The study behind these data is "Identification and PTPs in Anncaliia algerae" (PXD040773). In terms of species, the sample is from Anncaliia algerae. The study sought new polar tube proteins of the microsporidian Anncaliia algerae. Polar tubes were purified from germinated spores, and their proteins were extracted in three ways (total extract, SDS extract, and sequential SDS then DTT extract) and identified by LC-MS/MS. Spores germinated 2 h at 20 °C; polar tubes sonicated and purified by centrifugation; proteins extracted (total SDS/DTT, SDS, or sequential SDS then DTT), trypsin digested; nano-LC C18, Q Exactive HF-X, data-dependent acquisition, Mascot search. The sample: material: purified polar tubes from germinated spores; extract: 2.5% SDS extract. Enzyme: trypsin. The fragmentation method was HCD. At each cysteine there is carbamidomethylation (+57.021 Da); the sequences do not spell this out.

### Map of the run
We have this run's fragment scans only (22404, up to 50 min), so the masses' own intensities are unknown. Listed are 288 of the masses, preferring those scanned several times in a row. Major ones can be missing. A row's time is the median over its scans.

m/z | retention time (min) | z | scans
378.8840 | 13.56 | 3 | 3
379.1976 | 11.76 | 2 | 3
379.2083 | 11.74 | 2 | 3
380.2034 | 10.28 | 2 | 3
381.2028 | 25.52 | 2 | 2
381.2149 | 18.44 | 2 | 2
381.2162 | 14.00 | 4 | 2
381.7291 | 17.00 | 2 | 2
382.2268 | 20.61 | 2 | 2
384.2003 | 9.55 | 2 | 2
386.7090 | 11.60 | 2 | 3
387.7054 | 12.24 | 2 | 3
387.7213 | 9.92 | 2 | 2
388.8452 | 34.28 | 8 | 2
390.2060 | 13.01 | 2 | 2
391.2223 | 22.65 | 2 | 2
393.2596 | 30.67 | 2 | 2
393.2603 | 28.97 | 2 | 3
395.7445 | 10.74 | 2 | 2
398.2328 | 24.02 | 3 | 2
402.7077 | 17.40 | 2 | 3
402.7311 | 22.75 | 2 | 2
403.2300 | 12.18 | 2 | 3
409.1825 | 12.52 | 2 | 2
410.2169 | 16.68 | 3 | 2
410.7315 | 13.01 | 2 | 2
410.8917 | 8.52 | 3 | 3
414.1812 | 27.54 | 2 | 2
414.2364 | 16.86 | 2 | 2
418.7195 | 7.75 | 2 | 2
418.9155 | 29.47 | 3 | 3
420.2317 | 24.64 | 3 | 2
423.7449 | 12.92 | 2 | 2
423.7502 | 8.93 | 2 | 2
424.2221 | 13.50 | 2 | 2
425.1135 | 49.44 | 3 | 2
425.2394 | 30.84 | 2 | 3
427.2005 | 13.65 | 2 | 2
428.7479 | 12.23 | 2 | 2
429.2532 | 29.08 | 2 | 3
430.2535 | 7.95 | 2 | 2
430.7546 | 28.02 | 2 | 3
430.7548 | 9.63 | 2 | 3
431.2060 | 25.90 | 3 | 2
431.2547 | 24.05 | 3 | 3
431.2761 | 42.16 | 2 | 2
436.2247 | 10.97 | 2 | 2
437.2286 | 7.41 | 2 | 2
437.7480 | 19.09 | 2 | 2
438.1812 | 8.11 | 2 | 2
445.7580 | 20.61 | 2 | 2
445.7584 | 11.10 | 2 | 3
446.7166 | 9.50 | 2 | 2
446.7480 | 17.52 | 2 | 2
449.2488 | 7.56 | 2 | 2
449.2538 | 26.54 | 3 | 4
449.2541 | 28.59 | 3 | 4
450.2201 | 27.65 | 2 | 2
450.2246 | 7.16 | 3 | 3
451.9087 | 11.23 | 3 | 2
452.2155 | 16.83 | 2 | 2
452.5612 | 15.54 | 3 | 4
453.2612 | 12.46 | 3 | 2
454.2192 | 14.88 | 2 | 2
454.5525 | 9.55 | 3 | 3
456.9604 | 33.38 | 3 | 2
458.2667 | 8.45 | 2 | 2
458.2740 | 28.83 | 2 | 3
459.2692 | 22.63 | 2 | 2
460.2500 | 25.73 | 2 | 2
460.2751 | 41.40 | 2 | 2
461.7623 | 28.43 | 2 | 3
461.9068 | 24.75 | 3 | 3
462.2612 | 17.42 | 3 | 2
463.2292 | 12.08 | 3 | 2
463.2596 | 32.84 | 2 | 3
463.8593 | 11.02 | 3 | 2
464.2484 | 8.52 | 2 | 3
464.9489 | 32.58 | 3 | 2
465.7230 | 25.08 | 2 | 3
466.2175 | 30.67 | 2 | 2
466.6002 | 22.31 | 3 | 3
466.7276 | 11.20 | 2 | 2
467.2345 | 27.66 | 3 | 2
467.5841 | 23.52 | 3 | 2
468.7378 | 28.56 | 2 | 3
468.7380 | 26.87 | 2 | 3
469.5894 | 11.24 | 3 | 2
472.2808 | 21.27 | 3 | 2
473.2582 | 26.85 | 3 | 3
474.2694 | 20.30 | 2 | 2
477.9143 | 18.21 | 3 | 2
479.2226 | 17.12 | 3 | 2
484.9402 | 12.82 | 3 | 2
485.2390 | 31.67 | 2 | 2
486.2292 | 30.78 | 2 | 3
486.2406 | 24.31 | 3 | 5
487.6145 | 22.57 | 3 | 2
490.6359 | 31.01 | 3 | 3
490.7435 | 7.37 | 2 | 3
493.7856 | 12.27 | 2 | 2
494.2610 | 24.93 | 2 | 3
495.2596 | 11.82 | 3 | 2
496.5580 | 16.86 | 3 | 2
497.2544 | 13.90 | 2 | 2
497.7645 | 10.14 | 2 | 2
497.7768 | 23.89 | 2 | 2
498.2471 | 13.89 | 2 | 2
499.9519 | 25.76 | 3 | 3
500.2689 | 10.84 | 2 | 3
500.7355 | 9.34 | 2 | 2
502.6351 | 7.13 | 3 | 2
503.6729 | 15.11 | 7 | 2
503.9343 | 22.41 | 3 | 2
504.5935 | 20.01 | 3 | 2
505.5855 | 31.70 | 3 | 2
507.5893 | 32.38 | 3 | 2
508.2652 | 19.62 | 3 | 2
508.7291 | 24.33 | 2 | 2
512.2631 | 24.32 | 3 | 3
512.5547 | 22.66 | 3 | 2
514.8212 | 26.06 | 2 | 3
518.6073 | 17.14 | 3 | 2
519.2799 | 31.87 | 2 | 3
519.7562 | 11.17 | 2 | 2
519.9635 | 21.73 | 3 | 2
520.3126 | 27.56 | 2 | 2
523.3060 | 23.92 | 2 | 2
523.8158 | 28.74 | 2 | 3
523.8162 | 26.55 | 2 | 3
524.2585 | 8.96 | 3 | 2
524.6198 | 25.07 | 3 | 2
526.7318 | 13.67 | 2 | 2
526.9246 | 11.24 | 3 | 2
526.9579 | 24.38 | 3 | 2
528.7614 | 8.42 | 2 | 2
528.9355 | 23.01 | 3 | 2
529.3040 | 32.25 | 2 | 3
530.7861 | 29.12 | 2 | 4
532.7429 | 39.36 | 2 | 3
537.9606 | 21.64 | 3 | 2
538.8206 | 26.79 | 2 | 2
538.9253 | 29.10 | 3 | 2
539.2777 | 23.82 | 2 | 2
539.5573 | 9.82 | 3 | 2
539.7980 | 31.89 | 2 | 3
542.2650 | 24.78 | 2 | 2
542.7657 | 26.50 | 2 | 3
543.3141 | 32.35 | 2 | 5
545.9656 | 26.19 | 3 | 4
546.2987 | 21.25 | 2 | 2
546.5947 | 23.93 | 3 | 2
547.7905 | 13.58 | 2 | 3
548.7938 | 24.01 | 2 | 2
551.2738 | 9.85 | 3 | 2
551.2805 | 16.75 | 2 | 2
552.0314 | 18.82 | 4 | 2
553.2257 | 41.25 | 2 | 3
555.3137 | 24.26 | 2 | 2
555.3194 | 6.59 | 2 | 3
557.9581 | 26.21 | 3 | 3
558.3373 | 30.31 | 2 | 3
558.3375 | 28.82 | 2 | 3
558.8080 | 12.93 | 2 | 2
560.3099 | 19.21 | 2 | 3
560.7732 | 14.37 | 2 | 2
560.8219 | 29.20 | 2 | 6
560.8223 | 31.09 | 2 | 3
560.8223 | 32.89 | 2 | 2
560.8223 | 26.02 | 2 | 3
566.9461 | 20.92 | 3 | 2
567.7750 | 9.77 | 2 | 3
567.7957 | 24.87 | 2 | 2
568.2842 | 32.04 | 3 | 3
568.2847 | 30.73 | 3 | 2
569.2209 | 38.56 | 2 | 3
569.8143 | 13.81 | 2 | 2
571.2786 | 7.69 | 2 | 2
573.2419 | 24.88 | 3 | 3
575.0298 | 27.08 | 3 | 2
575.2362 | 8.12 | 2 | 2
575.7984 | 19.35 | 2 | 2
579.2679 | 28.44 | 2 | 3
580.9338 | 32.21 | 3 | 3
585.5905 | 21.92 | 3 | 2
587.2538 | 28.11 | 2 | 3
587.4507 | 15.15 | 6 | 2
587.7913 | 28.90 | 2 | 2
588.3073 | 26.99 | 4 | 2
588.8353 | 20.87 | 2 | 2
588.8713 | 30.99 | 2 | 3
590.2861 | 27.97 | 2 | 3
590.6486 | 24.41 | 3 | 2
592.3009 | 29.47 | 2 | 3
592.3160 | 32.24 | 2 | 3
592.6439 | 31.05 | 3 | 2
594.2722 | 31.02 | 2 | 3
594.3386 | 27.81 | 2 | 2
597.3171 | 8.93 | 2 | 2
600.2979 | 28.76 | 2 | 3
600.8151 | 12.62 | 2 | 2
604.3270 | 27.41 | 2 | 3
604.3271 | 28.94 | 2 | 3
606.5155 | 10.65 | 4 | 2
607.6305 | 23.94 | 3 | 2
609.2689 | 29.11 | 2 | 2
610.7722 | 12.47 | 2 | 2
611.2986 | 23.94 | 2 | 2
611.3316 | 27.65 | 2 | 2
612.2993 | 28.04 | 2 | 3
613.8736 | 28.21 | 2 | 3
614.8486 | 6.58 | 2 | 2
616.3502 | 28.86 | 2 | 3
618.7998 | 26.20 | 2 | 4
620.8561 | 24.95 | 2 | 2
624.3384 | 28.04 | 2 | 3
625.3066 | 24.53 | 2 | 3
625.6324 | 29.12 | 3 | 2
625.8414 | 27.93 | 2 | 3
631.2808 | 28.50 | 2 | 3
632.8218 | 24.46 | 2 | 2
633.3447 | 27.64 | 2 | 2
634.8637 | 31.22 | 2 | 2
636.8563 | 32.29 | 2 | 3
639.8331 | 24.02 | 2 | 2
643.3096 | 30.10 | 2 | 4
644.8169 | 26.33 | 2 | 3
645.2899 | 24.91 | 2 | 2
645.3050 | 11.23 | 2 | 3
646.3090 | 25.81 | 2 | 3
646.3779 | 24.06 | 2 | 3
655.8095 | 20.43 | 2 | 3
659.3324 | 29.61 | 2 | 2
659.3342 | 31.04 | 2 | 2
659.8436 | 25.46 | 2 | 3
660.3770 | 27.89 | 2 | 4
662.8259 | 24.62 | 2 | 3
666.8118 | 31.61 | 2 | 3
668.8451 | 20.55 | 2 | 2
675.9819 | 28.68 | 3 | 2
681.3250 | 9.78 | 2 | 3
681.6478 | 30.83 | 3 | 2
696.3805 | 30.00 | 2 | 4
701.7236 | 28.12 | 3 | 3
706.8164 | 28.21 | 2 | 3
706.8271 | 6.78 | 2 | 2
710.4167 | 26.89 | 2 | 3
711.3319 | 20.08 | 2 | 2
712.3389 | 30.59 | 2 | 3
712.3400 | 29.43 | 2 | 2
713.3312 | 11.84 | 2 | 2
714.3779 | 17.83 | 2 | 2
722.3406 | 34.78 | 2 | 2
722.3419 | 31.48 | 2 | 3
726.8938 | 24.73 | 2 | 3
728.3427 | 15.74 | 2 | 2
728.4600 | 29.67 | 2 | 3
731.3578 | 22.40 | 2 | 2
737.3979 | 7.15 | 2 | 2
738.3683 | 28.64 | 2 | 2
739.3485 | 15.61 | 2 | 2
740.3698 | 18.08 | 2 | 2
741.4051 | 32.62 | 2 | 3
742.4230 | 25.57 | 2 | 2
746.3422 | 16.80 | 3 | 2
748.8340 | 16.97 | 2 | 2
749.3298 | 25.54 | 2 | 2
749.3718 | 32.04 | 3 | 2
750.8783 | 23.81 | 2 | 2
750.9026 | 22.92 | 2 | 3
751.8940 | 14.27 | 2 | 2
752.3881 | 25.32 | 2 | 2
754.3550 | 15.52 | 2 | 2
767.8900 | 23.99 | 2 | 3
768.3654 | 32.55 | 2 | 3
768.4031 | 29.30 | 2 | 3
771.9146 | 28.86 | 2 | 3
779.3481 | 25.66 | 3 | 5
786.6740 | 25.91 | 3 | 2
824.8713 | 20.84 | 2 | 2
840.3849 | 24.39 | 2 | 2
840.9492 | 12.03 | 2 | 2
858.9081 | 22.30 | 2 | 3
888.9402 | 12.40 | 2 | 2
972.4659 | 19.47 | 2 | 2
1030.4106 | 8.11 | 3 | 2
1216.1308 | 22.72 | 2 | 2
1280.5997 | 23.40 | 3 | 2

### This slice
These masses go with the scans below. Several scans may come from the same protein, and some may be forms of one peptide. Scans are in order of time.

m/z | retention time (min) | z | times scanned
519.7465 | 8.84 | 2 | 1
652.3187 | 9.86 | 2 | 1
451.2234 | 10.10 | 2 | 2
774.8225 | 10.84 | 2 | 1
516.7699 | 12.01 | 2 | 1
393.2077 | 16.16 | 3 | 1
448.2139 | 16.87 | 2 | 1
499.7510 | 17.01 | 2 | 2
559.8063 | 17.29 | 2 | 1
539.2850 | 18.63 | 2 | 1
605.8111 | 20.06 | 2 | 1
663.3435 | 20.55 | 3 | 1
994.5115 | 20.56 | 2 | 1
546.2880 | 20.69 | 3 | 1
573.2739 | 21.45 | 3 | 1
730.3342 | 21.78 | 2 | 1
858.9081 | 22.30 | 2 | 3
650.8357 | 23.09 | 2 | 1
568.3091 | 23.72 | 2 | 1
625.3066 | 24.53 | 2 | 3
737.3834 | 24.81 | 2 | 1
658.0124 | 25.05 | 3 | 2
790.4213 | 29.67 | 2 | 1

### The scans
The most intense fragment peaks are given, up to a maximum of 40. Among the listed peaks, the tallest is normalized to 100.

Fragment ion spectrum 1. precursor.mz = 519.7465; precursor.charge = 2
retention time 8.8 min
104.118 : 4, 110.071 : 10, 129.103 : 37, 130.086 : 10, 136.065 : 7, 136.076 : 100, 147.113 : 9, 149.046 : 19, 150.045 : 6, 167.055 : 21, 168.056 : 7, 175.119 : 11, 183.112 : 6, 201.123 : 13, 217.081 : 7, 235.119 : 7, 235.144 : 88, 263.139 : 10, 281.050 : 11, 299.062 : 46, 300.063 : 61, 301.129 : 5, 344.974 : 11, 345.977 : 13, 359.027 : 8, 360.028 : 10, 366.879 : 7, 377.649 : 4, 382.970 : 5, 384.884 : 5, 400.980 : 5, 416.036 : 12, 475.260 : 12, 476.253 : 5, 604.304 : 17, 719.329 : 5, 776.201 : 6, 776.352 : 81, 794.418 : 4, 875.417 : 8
Marked peaks: {"175.119": "y1 +R", "475.260": "y4 +AQT", "604.304": "y5 +E", "719.329": "y6 +D", "776.352": "y7 +G", "875.417": "y8 +V", "263.139": "b2 +YV", "235.144": "a2", "136.076": "immonium Y"}
Best candidate: YVGDEAQTR
Chance of being right: 99%

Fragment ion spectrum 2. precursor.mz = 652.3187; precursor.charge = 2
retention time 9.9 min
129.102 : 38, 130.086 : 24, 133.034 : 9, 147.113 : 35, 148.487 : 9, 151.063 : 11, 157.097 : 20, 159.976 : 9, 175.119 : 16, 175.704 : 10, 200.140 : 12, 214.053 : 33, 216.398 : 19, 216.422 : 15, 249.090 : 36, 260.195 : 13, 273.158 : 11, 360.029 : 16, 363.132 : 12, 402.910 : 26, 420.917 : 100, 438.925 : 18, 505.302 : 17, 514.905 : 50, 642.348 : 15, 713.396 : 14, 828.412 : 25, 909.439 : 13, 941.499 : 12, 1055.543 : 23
Marked peaks: {"147.113": "y1 +K", "260.195": "y2 +I", "505.302": "y5 +SSA", "642.348": "y6 +H", "713.396": "y7 +A", "828.412": "y8 +D", "941.499": "y9 +I", "1055.543": "y10 +N", "249.090": "b2 +TM(ox)", "363.132": "b3 +N", "129.102": "y1-H2O", "130.086": "y1-NH3"}
Best candidate: TM(ox)NIDAHSSAIK
Chance of being right: 99%

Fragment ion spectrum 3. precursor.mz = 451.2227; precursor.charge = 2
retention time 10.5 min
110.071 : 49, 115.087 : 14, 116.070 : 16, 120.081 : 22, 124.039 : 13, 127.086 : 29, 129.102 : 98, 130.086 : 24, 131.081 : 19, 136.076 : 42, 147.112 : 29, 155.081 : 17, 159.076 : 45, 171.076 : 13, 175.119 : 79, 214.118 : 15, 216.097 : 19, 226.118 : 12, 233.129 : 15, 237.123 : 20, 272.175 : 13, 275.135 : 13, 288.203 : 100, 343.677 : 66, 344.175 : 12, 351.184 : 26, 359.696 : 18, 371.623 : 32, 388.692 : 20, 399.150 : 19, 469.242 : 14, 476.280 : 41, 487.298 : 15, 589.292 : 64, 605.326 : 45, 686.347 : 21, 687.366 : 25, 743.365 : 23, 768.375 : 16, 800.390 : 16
Marked peaks: {"175.119": "y1 +R", "288.203": "y2 +L", "589.292": "y5 +GED", "686.347": "y6 +P", "343.677": "y6^2", "743.365": "y7 +G", "800.390": "y8 +G", "159.076": "b2 +TG", "216.097": "b3 +G", "131.081": "a2", "399.150": "PGED internal"}
Best candidate: TGGPGEDLR
Chance of being right: 99%

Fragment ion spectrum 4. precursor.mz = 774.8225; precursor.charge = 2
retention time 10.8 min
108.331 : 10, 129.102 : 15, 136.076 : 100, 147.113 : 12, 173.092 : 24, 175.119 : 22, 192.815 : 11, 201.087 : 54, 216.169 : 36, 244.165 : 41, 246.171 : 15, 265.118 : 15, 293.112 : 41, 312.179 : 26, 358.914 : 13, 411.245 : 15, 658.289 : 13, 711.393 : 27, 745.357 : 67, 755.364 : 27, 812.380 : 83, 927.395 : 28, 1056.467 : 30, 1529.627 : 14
Marked peaks: {"175.119": "y1 +R", "312.179": "y2 +H", "411.245": "y3 +V", "755.364": "y6 +PSC", "812.380": "y7 +G", "927.395": "y8 +D", "1056.467": "y9 +E", "201.087": "b2 +AE", "173.092": "a2", "265.118": "EY-CO internal", "293.112": "EY internal", "136.076": "immonium Y"}
Best candidate: AEYEEDGPSCVHR
Chance of being right: 99%

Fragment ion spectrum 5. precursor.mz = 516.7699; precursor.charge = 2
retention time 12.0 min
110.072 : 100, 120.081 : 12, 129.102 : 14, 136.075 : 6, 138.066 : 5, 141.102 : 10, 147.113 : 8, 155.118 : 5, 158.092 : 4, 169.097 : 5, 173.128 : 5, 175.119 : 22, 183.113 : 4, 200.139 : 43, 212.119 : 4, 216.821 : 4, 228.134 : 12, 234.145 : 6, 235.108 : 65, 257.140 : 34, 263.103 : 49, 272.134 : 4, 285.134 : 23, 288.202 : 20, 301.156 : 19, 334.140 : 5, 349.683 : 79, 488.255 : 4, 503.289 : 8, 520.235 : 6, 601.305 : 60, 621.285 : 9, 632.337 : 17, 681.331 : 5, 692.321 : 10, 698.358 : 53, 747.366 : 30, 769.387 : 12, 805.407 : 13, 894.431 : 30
Marked peaks: {"147.113": "y1 +K", "234.145": "y2 +S", "520.235": "y6", "621.285": "y7 +T", "692.321": "y8 +A", "805.407": "y9 +I", "228.134": "b2 +NI", "129.102": "y1-H2O", "200.139": "a2"}
Best candidate: NIIATGGGDSK
Chance of being right: 90%

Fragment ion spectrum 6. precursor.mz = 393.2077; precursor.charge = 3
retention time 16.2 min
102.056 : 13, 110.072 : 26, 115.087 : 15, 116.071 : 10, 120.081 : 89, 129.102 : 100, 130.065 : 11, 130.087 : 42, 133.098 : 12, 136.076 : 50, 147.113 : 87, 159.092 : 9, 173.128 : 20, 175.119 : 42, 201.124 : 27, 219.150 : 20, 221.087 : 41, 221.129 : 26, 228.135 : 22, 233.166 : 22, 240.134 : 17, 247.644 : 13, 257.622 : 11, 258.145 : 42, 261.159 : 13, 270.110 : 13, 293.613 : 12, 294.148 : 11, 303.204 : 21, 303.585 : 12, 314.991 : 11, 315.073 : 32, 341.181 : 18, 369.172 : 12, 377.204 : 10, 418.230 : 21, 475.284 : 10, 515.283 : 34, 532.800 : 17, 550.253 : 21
Marked peaks: {"147.113": "y1 +K", "303.204": "y3 +GV", "418.230": "y4 +D", "515.283": "y5 +P", "258.145": "b2 +KE", "550.253": "b4 +YE", "129.102": "y1-H2O", "130.087": "y1-NH3", "240.134": "b2-H2O", "270.110": "PDG internal", "102.056": "immonium E", "136.076": "immonium Y"}
Best candidate: KEYELPDGVK
Chance of being right: 99%

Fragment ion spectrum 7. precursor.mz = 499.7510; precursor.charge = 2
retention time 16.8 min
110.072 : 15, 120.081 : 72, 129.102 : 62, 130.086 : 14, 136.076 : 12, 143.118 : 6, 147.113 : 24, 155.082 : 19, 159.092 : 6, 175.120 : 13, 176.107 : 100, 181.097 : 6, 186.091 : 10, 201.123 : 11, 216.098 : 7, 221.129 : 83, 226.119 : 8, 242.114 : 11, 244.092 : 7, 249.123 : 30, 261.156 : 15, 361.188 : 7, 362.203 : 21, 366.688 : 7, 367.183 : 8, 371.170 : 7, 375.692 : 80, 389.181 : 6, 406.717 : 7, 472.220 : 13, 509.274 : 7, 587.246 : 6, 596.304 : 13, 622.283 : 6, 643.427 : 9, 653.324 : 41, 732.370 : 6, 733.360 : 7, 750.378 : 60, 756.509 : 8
Marked peaks: {"147.113": "y1 +K", "261.156": "y2 +N", "362.203": "y3 +T", "509.274": "y4 +F", "596.304": "y5 +S", "653.324": "y6 +G", "750.378": "y7 +P", "375.692": "y7^2", "249.123": "b2 +FT", "129.102": "y1-H2O", "130.086": "y1-NH3", "732.370": "y7-H2O", "366.688": "y7-H2O^2", "367.183": "y7-NH3^2", "472.220": "b5-H2O", "221.129": "a2", "155.082": "PG internal", "216.098": "TN internal", "242.114": "PGS internal", "389.181": "PGSF internal", "120.081": "immonium F"}
Best candidate: FTPGSFTNK
Chance of being right: 99%

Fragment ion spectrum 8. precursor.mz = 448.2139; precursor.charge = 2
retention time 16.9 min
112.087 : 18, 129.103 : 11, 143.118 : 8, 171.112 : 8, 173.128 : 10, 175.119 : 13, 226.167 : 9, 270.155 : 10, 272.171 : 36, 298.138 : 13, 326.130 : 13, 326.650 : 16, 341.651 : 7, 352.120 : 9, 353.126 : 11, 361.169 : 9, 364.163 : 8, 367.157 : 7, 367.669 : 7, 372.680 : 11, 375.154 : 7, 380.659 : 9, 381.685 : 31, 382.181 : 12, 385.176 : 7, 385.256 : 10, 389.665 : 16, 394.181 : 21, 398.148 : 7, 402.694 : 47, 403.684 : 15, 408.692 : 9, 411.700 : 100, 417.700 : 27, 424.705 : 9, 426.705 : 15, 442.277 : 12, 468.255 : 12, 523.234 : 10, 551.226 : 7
Marked peaks: no ion series assigned
Best candidate: not identified

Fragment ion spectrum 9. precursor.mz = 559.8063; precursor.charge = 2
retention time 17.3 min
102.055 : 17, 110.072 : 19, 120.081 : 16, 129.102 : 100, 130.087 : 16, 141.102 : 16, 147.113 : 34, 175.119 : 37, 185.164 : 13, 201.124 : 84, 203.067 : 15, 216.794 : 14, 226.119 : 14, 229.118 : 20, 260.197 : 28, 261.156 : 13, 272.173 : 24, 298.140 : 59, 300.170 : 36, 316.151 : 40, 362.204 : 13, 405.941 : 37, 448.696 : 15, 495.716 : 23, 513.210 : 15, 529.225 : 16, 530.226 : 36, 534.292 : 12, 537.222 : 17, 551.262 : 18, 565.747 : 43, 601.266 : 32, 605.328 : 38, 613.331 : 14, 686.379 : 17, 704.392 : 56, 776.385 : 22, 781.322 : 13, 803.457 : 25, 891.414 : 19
Marked peaks: {"147.113": "y1 +K", "261.156": "y2 +N", "362.204": "y3 +T", "534.292": "y5 +TA", "605.328": "y6 +A", "704.392": "y7 +V", "803.457": "y8 +V", "203.067": "b2 +DS", "316.151": "b3 +L", "686.379": "b7", "129.102": "y1-H2O", "130.087": "y1-NH3", "298.140": "b3-H2O"}
Best candidate: DSLVVATATNK
Chance of being right: 99%

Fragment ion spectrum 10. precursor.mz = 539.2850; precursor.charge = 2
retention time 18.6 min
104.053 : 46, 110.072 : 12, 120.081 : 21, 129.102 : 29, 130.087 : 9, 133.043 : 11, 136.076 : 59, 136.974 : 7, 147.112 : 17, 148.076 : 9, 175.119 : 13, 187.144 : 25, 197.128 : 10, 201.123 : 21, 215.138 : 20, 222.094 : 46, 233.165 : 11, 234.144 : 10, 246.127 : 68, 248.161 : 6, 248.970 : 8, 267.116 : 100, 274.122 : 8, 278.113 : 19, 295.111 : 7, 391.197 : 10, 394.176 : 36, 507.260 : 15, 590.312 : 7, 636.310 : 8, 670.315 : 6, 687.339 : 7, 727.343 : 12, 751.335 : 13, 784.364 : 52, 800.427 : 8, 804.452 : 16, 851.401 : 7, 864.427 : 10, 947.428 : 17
Marked peaks: {"147.112": "y1 +K", "248.161": "y2 +T", "590.312": "y5 +ENV", "804.452": "y7 +TI", "274.122": "b2 +CI", "129.102": "y1-H2O", "130.087": "y1-NH3", "133.043": "a1", "246.127": "a2"}
Best candidate: CITIENVTK
Chance of being right: 75%

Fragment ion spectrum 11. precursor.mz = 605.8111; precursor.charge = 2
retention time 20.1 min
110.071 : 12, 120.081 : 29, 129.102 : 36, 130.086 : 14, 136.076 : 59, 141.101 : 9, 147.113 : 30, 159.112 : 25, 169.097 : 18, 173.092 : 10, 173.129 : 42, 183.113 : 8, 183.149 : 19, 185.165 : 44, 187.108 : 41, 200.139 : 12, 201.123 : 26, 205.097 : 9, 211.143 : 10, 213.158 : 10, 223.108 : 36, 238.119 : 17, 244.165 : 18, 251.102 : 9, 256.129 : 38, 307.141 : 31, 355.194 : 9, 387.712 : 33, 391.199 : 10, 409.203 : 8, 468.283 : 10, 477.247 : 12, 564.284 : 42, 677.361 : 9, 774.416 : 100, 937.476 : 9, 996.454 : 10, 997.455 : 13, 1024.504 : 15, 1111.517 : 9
Marked peaks: {"147.113": "y1 +K", "307.141": "y2 +C", "477.247": "y4 +GI", "564.284": "y5 +S", "677.361": "y6 +I", "774.416": "y7 +P", "387.712": "y7^2", "937.476": "y8 +Y", "1024.504": "y9 +S", "187.108": "b2 +VS", "129.102": "y1-H2O", "130.086": "y1-NH3", "169.097": "b2-H2O", "256.129": "b3-H2O", "159.112": "a2", "173.129": "IS-CO internal", "183.113": "IS-H2O internal", "183.149": "PI-CO internal", "201.123": "IS internal", "211.143": "PI internal", "223.108": "SY-CO internal", "251.102": "SY internal", "355.194": "PISG internal", "468.283": "PISGI internal", "136.076": "immonium Y"}
Best candidate: VSSYPISGICK
Chance of being right: 99%

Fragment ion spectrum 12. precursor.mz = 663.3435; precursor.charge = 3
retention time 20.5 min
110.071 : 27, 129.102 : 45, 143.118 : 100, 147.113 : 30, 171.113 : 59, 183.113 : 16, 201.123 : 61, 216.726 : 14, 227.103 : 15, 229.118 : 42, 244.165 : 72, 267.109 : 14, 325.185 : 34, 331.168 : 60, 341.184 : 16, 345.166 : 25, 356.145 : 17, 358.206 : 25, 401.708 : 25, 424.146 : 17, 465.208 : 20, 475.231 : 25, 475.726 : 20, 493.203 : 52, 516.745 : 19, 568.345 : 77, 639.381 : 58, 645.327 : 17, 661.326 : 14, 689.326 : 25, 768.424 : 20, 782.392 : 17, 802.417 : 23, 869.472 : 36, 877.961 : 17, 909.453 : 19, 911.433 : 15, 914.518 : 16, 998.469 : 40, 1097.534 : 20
Marked peaks: {"147.113": "y1 +K", "244.165": "y2 +P", "358.206": "y3 +N", "568.345": "y5 +PL", "639.381": "y6 +A", "768.424": "y7 +E", "869.472": "y8 +T", "909.453": "y16^2", "171.113": "b2 +VA", "129.102": "y1-H2O", "341.184": "y3-NH3", "143.118": "a2", "227.103": "PE internal", "267.109": "EH internal", "325.185": "PLN internal", "356.145": "PEE internal", "493.203": "PEEH internal", "689.326": "PEEHPV internal", "110.071": "immonium H"}
Best candidate: VAPEEHPVLM(ox)TEAPLNPK
Chance of being right: 90%

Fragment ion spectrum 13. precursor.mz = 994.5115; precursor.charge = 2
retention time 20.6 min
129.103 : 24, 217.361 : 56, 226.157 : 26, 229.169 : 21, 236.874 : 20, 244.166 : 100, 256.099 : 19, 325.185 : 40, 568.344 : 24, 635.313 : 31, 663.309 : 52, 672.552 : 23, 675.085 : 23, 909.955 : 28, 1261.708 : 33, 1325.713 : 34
Marked peaks: {"244.166": "y2 +PK", "568.344": "y5 +PLN", "1325.713": "y12", "663.309": "b6", "129.103": "y1-H2O", "226.157": "y2-H2O", "1261.708": "y12-CH4SO", "635.313": "a6", "325.185": "PLN internal"}
Best candidate: VAPEEHPVLM(ox)TEAPLNPK
Chance of being right: 60%

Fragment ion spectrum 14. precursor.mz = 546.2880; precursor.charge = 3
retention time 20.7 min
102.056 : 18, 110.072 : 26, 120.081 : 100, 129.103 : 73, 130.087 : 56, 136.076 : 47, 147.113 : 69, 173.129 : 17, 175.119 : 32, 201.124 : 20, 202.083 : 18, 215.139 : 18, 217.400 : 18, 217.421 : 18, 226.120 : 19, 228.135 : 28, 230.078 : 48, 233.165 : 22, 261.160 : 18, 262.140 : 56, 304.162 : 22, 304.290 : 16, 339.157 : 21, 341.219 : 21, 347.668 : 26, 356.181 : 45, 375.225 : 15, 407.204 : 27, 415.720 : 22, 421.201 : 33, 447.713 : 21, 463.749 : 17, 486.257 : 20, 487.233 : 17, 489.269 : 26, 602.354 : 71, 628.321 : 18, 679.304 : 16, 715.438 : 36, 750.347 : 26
Marked peaks: {"147.113": "y1 +K", "262.140": "y2 +D", "375.225": "y3 +I", "489.269": "y4 +N", "602.354": "y5 +I", "715.438": "y6 +I", "628.321": "b5", "129.103": "y1-H2O", "130.087": "y1-NH3", "341.219": "IIN internal", "120.081": "immonium F"}
Best candidate: RKDNNM(ox)FIINIDK
Chance of being right: 98%

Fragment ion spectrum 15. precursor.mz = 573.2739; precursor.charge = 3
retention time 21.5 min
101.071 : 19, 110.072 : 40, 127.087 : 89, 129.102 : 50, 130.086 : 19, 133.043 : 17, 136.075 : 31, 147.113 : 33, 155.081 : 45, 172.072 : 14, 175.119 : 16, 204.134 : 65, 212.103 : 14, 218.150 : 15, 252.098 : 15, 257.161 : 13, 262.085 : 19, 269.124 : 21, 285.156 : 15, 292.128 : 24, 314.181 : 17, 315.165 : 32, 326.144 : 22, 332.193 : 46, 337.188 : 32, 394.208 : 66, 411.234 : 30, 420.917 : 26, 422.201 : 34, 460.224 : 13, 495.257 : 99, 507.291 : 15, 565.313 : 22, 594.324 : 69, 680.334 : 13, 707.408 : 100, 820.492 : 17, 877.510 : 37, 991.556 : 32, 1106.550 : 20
Marked peaks: {"175.119": "y1 +R", "565.313": "y4 +YVQ", "680.334": "y5 +D", "1106.550": "y9", "133.043": "a1", "262.085": "a2", "101.071": "immonium Q", "110.072": "immonium H", "136.075": "immonium Y"}
Best candidate: CELAHPTDLDYVQR via the M+1 peak
Chance of being right: 60%
Next best: KIPSNYNNYENYAK - 15%
The fragments do not clearly separate these candidates.

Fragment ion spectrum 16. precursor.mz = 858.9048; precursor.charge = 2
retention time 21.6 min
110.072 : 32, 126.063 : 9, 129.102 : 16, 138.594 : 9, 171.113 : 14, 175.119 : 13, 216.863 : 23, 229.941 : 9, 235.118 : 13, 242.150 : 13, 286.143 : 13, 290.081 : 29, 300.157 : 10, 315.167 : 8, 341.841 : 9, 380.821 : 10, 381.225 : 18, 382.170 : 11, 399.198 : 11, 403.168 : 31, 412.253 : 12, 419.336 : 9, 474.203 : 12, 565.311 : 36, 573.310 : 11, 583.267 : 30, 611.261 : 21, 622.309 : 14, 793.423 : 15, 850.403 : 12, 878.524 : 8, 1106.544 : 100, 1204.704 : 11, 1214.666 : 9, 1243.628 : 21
Marked peaks: {"175.119": "y1 +R", "565.311": "y4 +YVQ", "793.423": "y6 +LD", "1106.544": "y9 +PTD", "622.309": "y10^2 +H", "290.081": "b2 +CE", "403.168": "b3 +L", "474.203": "b4 +A", "611.261": "b5 +H", "583.267": "a5", "235.118": "HP internal", "110.072": "immonium H"}
Best candidate: CELAHPTDLDYVQR
Chance of being right: 99%

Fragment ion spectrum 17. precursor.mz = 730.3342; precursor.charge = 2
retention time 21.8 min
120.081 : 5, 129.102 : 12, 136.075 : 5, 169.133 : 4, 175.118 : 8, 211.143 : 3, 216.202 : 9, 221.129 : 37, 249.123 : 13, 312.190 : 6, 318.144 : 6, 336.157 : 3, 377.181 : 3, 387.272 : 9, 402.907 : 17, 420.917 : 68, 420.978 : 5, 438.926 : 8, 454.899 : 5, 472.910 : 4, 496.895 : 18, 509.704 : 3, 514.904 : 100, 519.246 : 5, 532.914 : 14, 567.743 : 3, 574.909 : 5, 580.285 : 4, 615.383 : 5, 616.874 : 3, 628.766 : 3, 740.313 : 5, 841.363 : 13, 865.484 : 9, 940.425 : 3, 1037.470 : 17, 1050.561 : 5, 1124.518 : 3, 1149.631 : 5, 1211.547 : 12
Marked peaks: {"175.118": "y1 +R", "580.285": "y5", "740.313": "y6 +C", "841.363": "y7 +T", "940.425": "y8 +V", "1037.470": "y9 +P", "519.246": "y9^2", "1124.518": "y10 +S", "1211.547": "y11 +S", "249.123": "b2 +TF", "336.157": "b3 +S", "318.144": "b3-H2O", "221.129": "a2", "120.081": "immonium F"}
Best candidate: TFSSPVTCGSFNR
Chance of being right: 99%

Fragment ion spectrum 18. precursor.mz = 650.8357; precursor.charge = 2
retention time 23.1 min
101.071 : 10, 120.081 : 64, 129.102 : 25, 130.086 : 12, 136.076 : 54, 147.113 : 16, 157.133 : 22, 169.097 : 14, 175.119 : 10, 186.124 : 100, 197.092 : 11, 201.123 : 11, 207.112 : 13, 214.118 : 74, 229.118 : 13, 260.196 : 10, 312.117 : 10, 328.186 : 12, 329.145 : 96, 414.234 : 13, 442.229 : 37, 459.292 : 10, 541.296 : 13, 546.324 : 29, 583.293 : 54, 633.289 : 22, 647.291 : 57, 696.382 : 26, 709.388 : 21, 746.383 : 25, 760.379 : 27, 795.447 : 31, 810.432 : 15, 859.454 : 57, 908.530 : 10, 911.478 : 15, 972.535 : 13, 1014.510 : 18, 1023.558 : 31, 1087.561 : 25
Marked peaks: {"175.119": "y1 +R", "647.291": "y5", "760.379": "y6 +I", "859.454": "y7 +V", "972.535": "y8 +I", "1087.561": "y9 +D", "214.118": "b2 +NV", "329.145": "b3 +D", "442.229": "b4 +I", "541.296": "b5 +V", "583.293": "y5-CH4SO", "696.382": "y6-CH4SO", "795.447": "y7-CH4SO", "908.530": "y8-CH4SO", "1023.558": "y9-CH4SO", "197.092": "b2-NH3", "312.117": "b3-NH3", "186.124": "a2", "414.234": "a4", "201.123": "DI-CO internal", "229.118": "DI internal", "328.186": "VDI internal"}
Best candidate: NVDIVIPM(ox)NNR
Chance of being right: 99%

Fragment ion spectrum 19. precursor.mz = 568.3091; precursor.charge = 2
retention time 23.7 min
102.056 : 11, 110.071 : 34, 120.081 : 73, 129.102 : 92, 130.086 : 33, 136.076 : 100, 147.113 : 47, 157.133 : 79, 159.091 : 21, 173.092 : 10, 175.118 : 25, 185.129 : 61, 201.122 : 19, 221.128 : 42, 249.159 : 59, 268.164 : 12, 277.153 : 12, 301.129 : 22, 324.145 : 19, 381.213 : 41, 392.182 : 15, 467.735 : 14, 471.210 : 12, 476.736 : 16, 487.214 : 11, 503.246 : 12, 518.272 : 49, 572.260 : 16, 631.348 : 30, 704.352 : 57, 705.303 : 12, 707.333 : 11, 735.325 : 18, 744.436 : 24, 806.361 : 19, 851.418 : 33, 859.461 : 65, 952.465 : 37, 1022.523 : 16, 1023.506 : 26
Marked peaks: {"175.118": "y1 +R", "631.348": "y5", "744.436": "y6 +L", "859.461": "y7 +D", "1022.523": "y8 +Y", "277.153": "b2 +LY", "392.182": "b3 +D", "503.246": "y8-NH3^2", "249.159": "a2", "136.076": "immonium Y"}
Best candidate: LYDLNTQIR
Chance of being right: 98%

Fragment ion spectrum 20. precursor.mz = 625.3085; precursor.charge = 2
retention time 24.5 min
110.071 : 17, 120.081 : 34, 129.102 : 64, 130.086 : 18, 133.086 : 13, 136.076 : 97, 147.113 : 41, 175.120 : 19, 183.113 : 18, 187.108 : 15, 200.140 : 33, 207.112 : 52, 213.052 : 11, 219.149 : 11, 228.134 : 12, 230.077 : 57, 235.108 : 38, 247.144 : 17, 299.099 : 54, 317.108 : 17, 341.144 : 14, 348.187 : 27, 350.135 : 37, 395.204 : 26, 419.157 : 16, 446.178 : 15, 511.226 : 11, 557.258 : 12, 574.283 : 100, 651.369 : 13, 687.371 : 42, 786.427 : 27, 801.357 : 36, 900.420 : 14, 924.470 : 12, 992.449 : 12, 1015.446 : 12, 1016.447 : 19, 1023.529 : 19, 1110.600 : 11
Marked peaks: {"147.113": "y1 +K", "348.187": "y3 +NS", "574.283": "y5 +PE", "687.371": "y6 +L", "786.427": "y7 +V", "230.077": "b2 +DN", "317.108": "b3 +S", "129.102": "y1-H2O", "130.086": "y1-NH3", "557.258": "y5-NH3", "213.052": "b2-NH3", "299.099": "b3-H2O", "341.144": "PEN internal", "120.081": "immonium F"}
Best candidate: DNSFVLPENSK
Chance of being right: 99%

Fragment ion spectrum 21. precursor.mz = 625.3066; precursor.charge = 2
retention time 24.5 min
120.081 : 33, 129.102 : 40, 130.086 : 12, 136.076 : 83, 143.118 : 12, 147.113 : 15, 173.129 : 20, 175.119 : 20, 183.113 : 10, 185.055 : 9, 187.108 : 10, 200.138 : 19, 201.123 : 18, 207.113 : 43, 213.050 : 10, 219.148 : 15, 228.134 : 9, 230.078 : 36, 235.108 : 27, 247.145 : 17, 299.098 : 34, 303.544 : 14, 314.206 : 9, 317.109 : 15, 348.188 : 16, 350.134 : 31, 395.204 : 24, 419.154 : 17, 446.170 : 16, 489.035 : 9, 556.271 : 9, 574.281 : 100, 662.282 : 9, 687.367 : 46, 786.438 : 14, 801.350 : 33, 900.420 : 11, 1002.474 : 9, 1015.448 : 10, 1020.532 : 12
Same precursor as scan 20 and at about the same time. Shared peaks include scan 20's b2, b3, y1, y3, y5, y6 and y7.
Marked peaks: {"147.113": "y1 +K", "348.188": "y3 +NS", "574.281": "y5 +PE", "687.367": "y6 +L", "786.438": "y7 +V", "1020.532": "y9 +SF", "230.078": "b2 +DN", "317.109": "b3 +S", "129.102": "y1-H2O", "130.086": "y1-NH3", "556.271": "y5-H2O", "213.050": "b2-NH3", "299.098": "b3-H2O", "446.170": "b4-H2O", "207.113": "SF-CO internal", "219.148": "FV-CO internal", "235.108": "SF internal", "247.145": "FV internal", "120.081": "immonium F"}
Best candidate: DNSFVLPENSK
Chance of being right: 99%

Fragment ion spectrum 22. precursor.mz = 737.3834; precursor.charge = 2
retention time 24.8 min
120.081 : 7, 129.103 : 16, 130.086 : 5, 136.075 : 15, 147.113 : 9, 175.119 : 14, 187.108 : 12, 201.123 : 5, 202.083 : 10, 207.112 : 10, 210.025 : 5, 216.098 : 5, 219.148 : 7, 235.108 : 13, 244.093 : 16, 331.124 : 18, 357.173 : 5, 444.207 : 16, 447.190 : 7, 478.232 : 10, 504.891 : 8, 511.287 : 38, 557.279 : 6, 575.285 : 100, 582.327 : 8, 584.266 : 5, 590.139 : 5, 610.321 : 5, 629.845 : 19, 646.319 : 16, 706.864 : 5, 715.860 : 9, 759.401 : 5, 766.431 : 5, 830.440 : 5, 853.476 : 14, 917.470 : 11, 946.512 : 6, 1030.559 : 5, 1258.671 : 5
Marked peaks: {"147.113": "y1 +K", "478.232": "y4 +PSM(ox)", "575.285": "y5 +P", "646.319": "y6 +A", "759.401": "y7 +L", "830.440": "y8 +A", "917.470": "y9 +S", "1030.559": "y10 +L", "201.123": "b2 +IS", "444.207": "b4 +NE", "129.103": "y1-H2O", "130.086": "y1-NH3", "511.287": "y5-CH4SO", "557.279": "y5-H2O", "853.476": "y9-CH4SO", "202.083": "SN internal", "216.098": "NE-CO internal", "244.093": "NE internal", "331.124": "SNE internal", "357.173": "NEL internal"}
Best candidate: ISNELSALAPPSM(ox)K
Chance of being right: 99%

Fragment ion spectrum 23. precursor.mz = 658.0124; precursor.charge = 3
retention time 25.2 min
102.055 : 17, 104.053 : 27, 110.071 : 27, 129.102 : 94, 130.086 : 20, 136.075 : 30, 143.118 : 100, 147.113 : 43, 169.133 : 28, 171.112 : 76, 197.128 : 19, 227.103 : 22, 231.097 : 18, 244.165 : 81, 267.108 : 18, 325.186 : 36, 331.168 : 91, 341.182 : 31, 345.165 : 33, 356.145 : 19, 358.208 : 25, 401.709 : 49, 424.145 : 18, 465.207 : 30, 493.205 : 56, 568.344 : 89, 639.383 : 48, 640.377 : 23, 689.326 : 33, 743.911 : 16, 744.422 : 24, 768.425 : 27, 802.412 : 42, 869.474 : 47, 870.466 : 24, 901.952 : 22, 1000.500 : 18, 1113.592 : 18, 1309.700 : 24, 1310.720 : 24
Relative to scan 12, this peptide measures about 15.99 Da lighter. Shared peaks include that scan's b2, y1, y2, y3, y5, y6, y7 and y8.
Marked peaks: {"147.113": "y1 +K", "244.165": "y2 +P", "358.208": "y3 +N", "568.344": "y5 +PL", "639.383": "y6 +A", "768.425": "y7 +E", "869.474": "y8 +T", "1000.500": "y9 +M", "1113.592": "y10 +L", "1309.700": "y12 +PV", "171.112": "b2 +VA", "129.102": "y1-H2O", "130.086": "y1-NH3", "341.182": "y3-NH3", "143.118": "a2", "169.133": "PV-CO internal", "197.128": "PV internal", "227.103": "PE internal", "231.097": "TE internal", "267.108": "EH internal", "325.186": "PLN internal", "356.145": "PEE internal", "493.205": "PEEH internal", "689.326": "PEEHPV internal", "102.055": "immonium E", "104.053": "immonium M", "110.071": "immonium H"}
Best candidate: VAPEEHPVLMTEAPLNPK
Chance of being right: 99%

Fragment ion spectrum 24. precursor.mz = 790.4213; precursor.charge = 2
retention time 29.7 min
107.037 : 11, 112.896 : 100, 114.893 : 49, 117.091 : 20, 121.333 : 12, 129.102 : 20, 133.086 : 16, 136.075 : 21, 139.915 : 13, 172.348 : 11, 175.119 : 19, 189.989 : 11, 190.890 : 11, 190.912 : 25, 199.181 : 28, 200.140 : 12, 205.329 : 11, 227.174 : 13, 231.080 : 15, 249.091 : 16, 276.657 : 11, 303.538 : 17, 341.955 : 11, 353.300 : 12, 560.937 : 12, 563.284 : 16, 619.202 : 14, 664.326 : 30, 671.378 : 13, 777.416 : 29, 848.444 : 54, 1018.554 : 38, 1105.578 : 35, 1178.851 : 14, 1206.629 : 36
Marked peaks: {"175.119": "y1 +R", "563.284": "y5", "664.326": "y6 +T", "777.416": "y7 +L", "848.444": "y8 +A", "1018.554": "y10 +GI", "1105.578": "y11 +S", "1206.629": "y12 +T", "227.174": "b2 +LL", "199.181": "a2"}
Best candidate: LLM(ox)TSGIALTTSAER
Chance of being right: 99%

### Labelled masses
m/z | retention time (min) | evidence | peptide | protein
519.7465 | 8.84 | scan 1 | YVGDEAQTR | Actin-2 (A0A059F032)
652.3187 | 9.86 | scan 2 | TM(ox)NIDAHSSAIK | Uncharacterized protein (A0A059F3B1)
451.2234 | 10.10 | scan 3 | TGGPGEDLR | 26S proteasome regulatory subunit 8 homolog (A0A059F2B6)
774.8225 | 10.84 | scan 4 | AEYEEDGPSCVHR | Actin-2 (A0A059F032)
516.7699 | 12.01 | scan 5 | NIIATGGGDSK | Uncharacterized protein (A0A059F3B1)
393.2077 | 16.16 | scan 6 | KEYELPDGVK | Actin-2 (A0A059F032)
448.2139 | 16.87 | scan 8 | unknown | -
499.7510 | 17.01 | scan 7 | FTPGSFTNK | Small ribosomal subunit protein uS2 (A0A059F1D3)
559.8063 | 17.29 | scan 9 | DSLVVATATNK | Uncharacterized protein (A0A059F3B1)
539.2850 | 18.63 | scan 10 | CITIENVTK (uncertain) | CNH domain-containing protein (A0A059EZR0), if the peptide is right
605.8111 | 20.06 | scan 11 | VSSYPISGICK | CNH domain-containing protein (A0A059EZR0)
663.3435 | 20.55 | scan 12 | VAPEEHPVLM(ox)TEAPLNPK | Actin-2 (A0A059F032)
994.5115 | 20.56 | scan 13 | VAPEEHPVLM(ox)TEAPLNPK (uncertain) | Actin-2 (A0A059F032), if the peptide is right
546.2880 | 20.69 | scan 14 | RKDNNM(ox)FIINIDK | Small ribosomal subunit protein uS2 (A0A059F1D3)
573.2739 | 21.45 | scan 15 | CELAHPTDLDYVQR via the M+1 peak (uncertain) | SEC63 domain-containing protein (A0A059EZ59), if the peptide is right
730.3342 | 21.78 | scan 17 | TFSSPVTCGSFNR | Uncharacterized protein (A0A059F3B1)
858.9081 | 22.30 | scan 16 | CELAHPTDLDYVQR | SEC63 domain-containing protein (A0A059EZ59)
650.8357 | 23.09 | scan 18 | NVDIVIPM(ox)NNR | Small ribosomal subunit protein uS2 (A0A059F1D3)
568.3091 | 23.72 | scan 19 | LYDLNTQIR | 26S proteasome regulatory subunit 8 homolog (A0A059F2B6)
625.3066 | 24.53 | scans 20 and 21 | DNSFVLPENSK | SEC63 domain-containing protein (A0A059EZ59)
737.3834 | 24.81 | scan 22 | ISNELSALAPPSM(ox)K | Actin-2 (A0A059F032)
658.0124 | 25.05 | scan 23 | VAPEEHPVLMTEAPLNPK | Actin-2 (A0A059F032)
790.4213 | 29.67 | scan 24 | LLM(ox)TSGIALTTSAER | Actin-2 (A0A059F032)

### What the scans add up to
- Scans 1, 4, 6, 12, 22, 23 and 24: 6 peptides of Actin-2 (H312_02253, A0A059F032). These scans cover residues 53-61, 96-113, 192-206, 235-244, 310-323 and 357-369 of its 372 residues. Scan 13 may belong here too.
- Scans 2, 5, 9 and 17: 4 peptides of Uncharacterized protein (H312_01062, A0A059F3B1). These scans cover residues 90-101, 147-157, 236-246 and 262-274 of its 309 residues.
- Scans 3 and 19: 2 peptides of 26S proteasome regulatory subunit 8 homolog (H312_01335, A0A059F2B6). These scans cover residues 31-39 and 375-383 of its 387 residues.
- Scans 7, 14 and 18: 3 peptides of Small ribosomal subunit protein uS2 (H312_01630, A0A059F1D3). These scans cover residues 40-52, 102-110 and 155-165 of its 244 residues.
- Scans 16, 20 and 21: 2 peptides of SEC63 domain-containing protein (H312_02576, A0A059EZ59). These scans cover residues 131-144 and 240-250 of its 348 residues. Scan 15 may belong here too.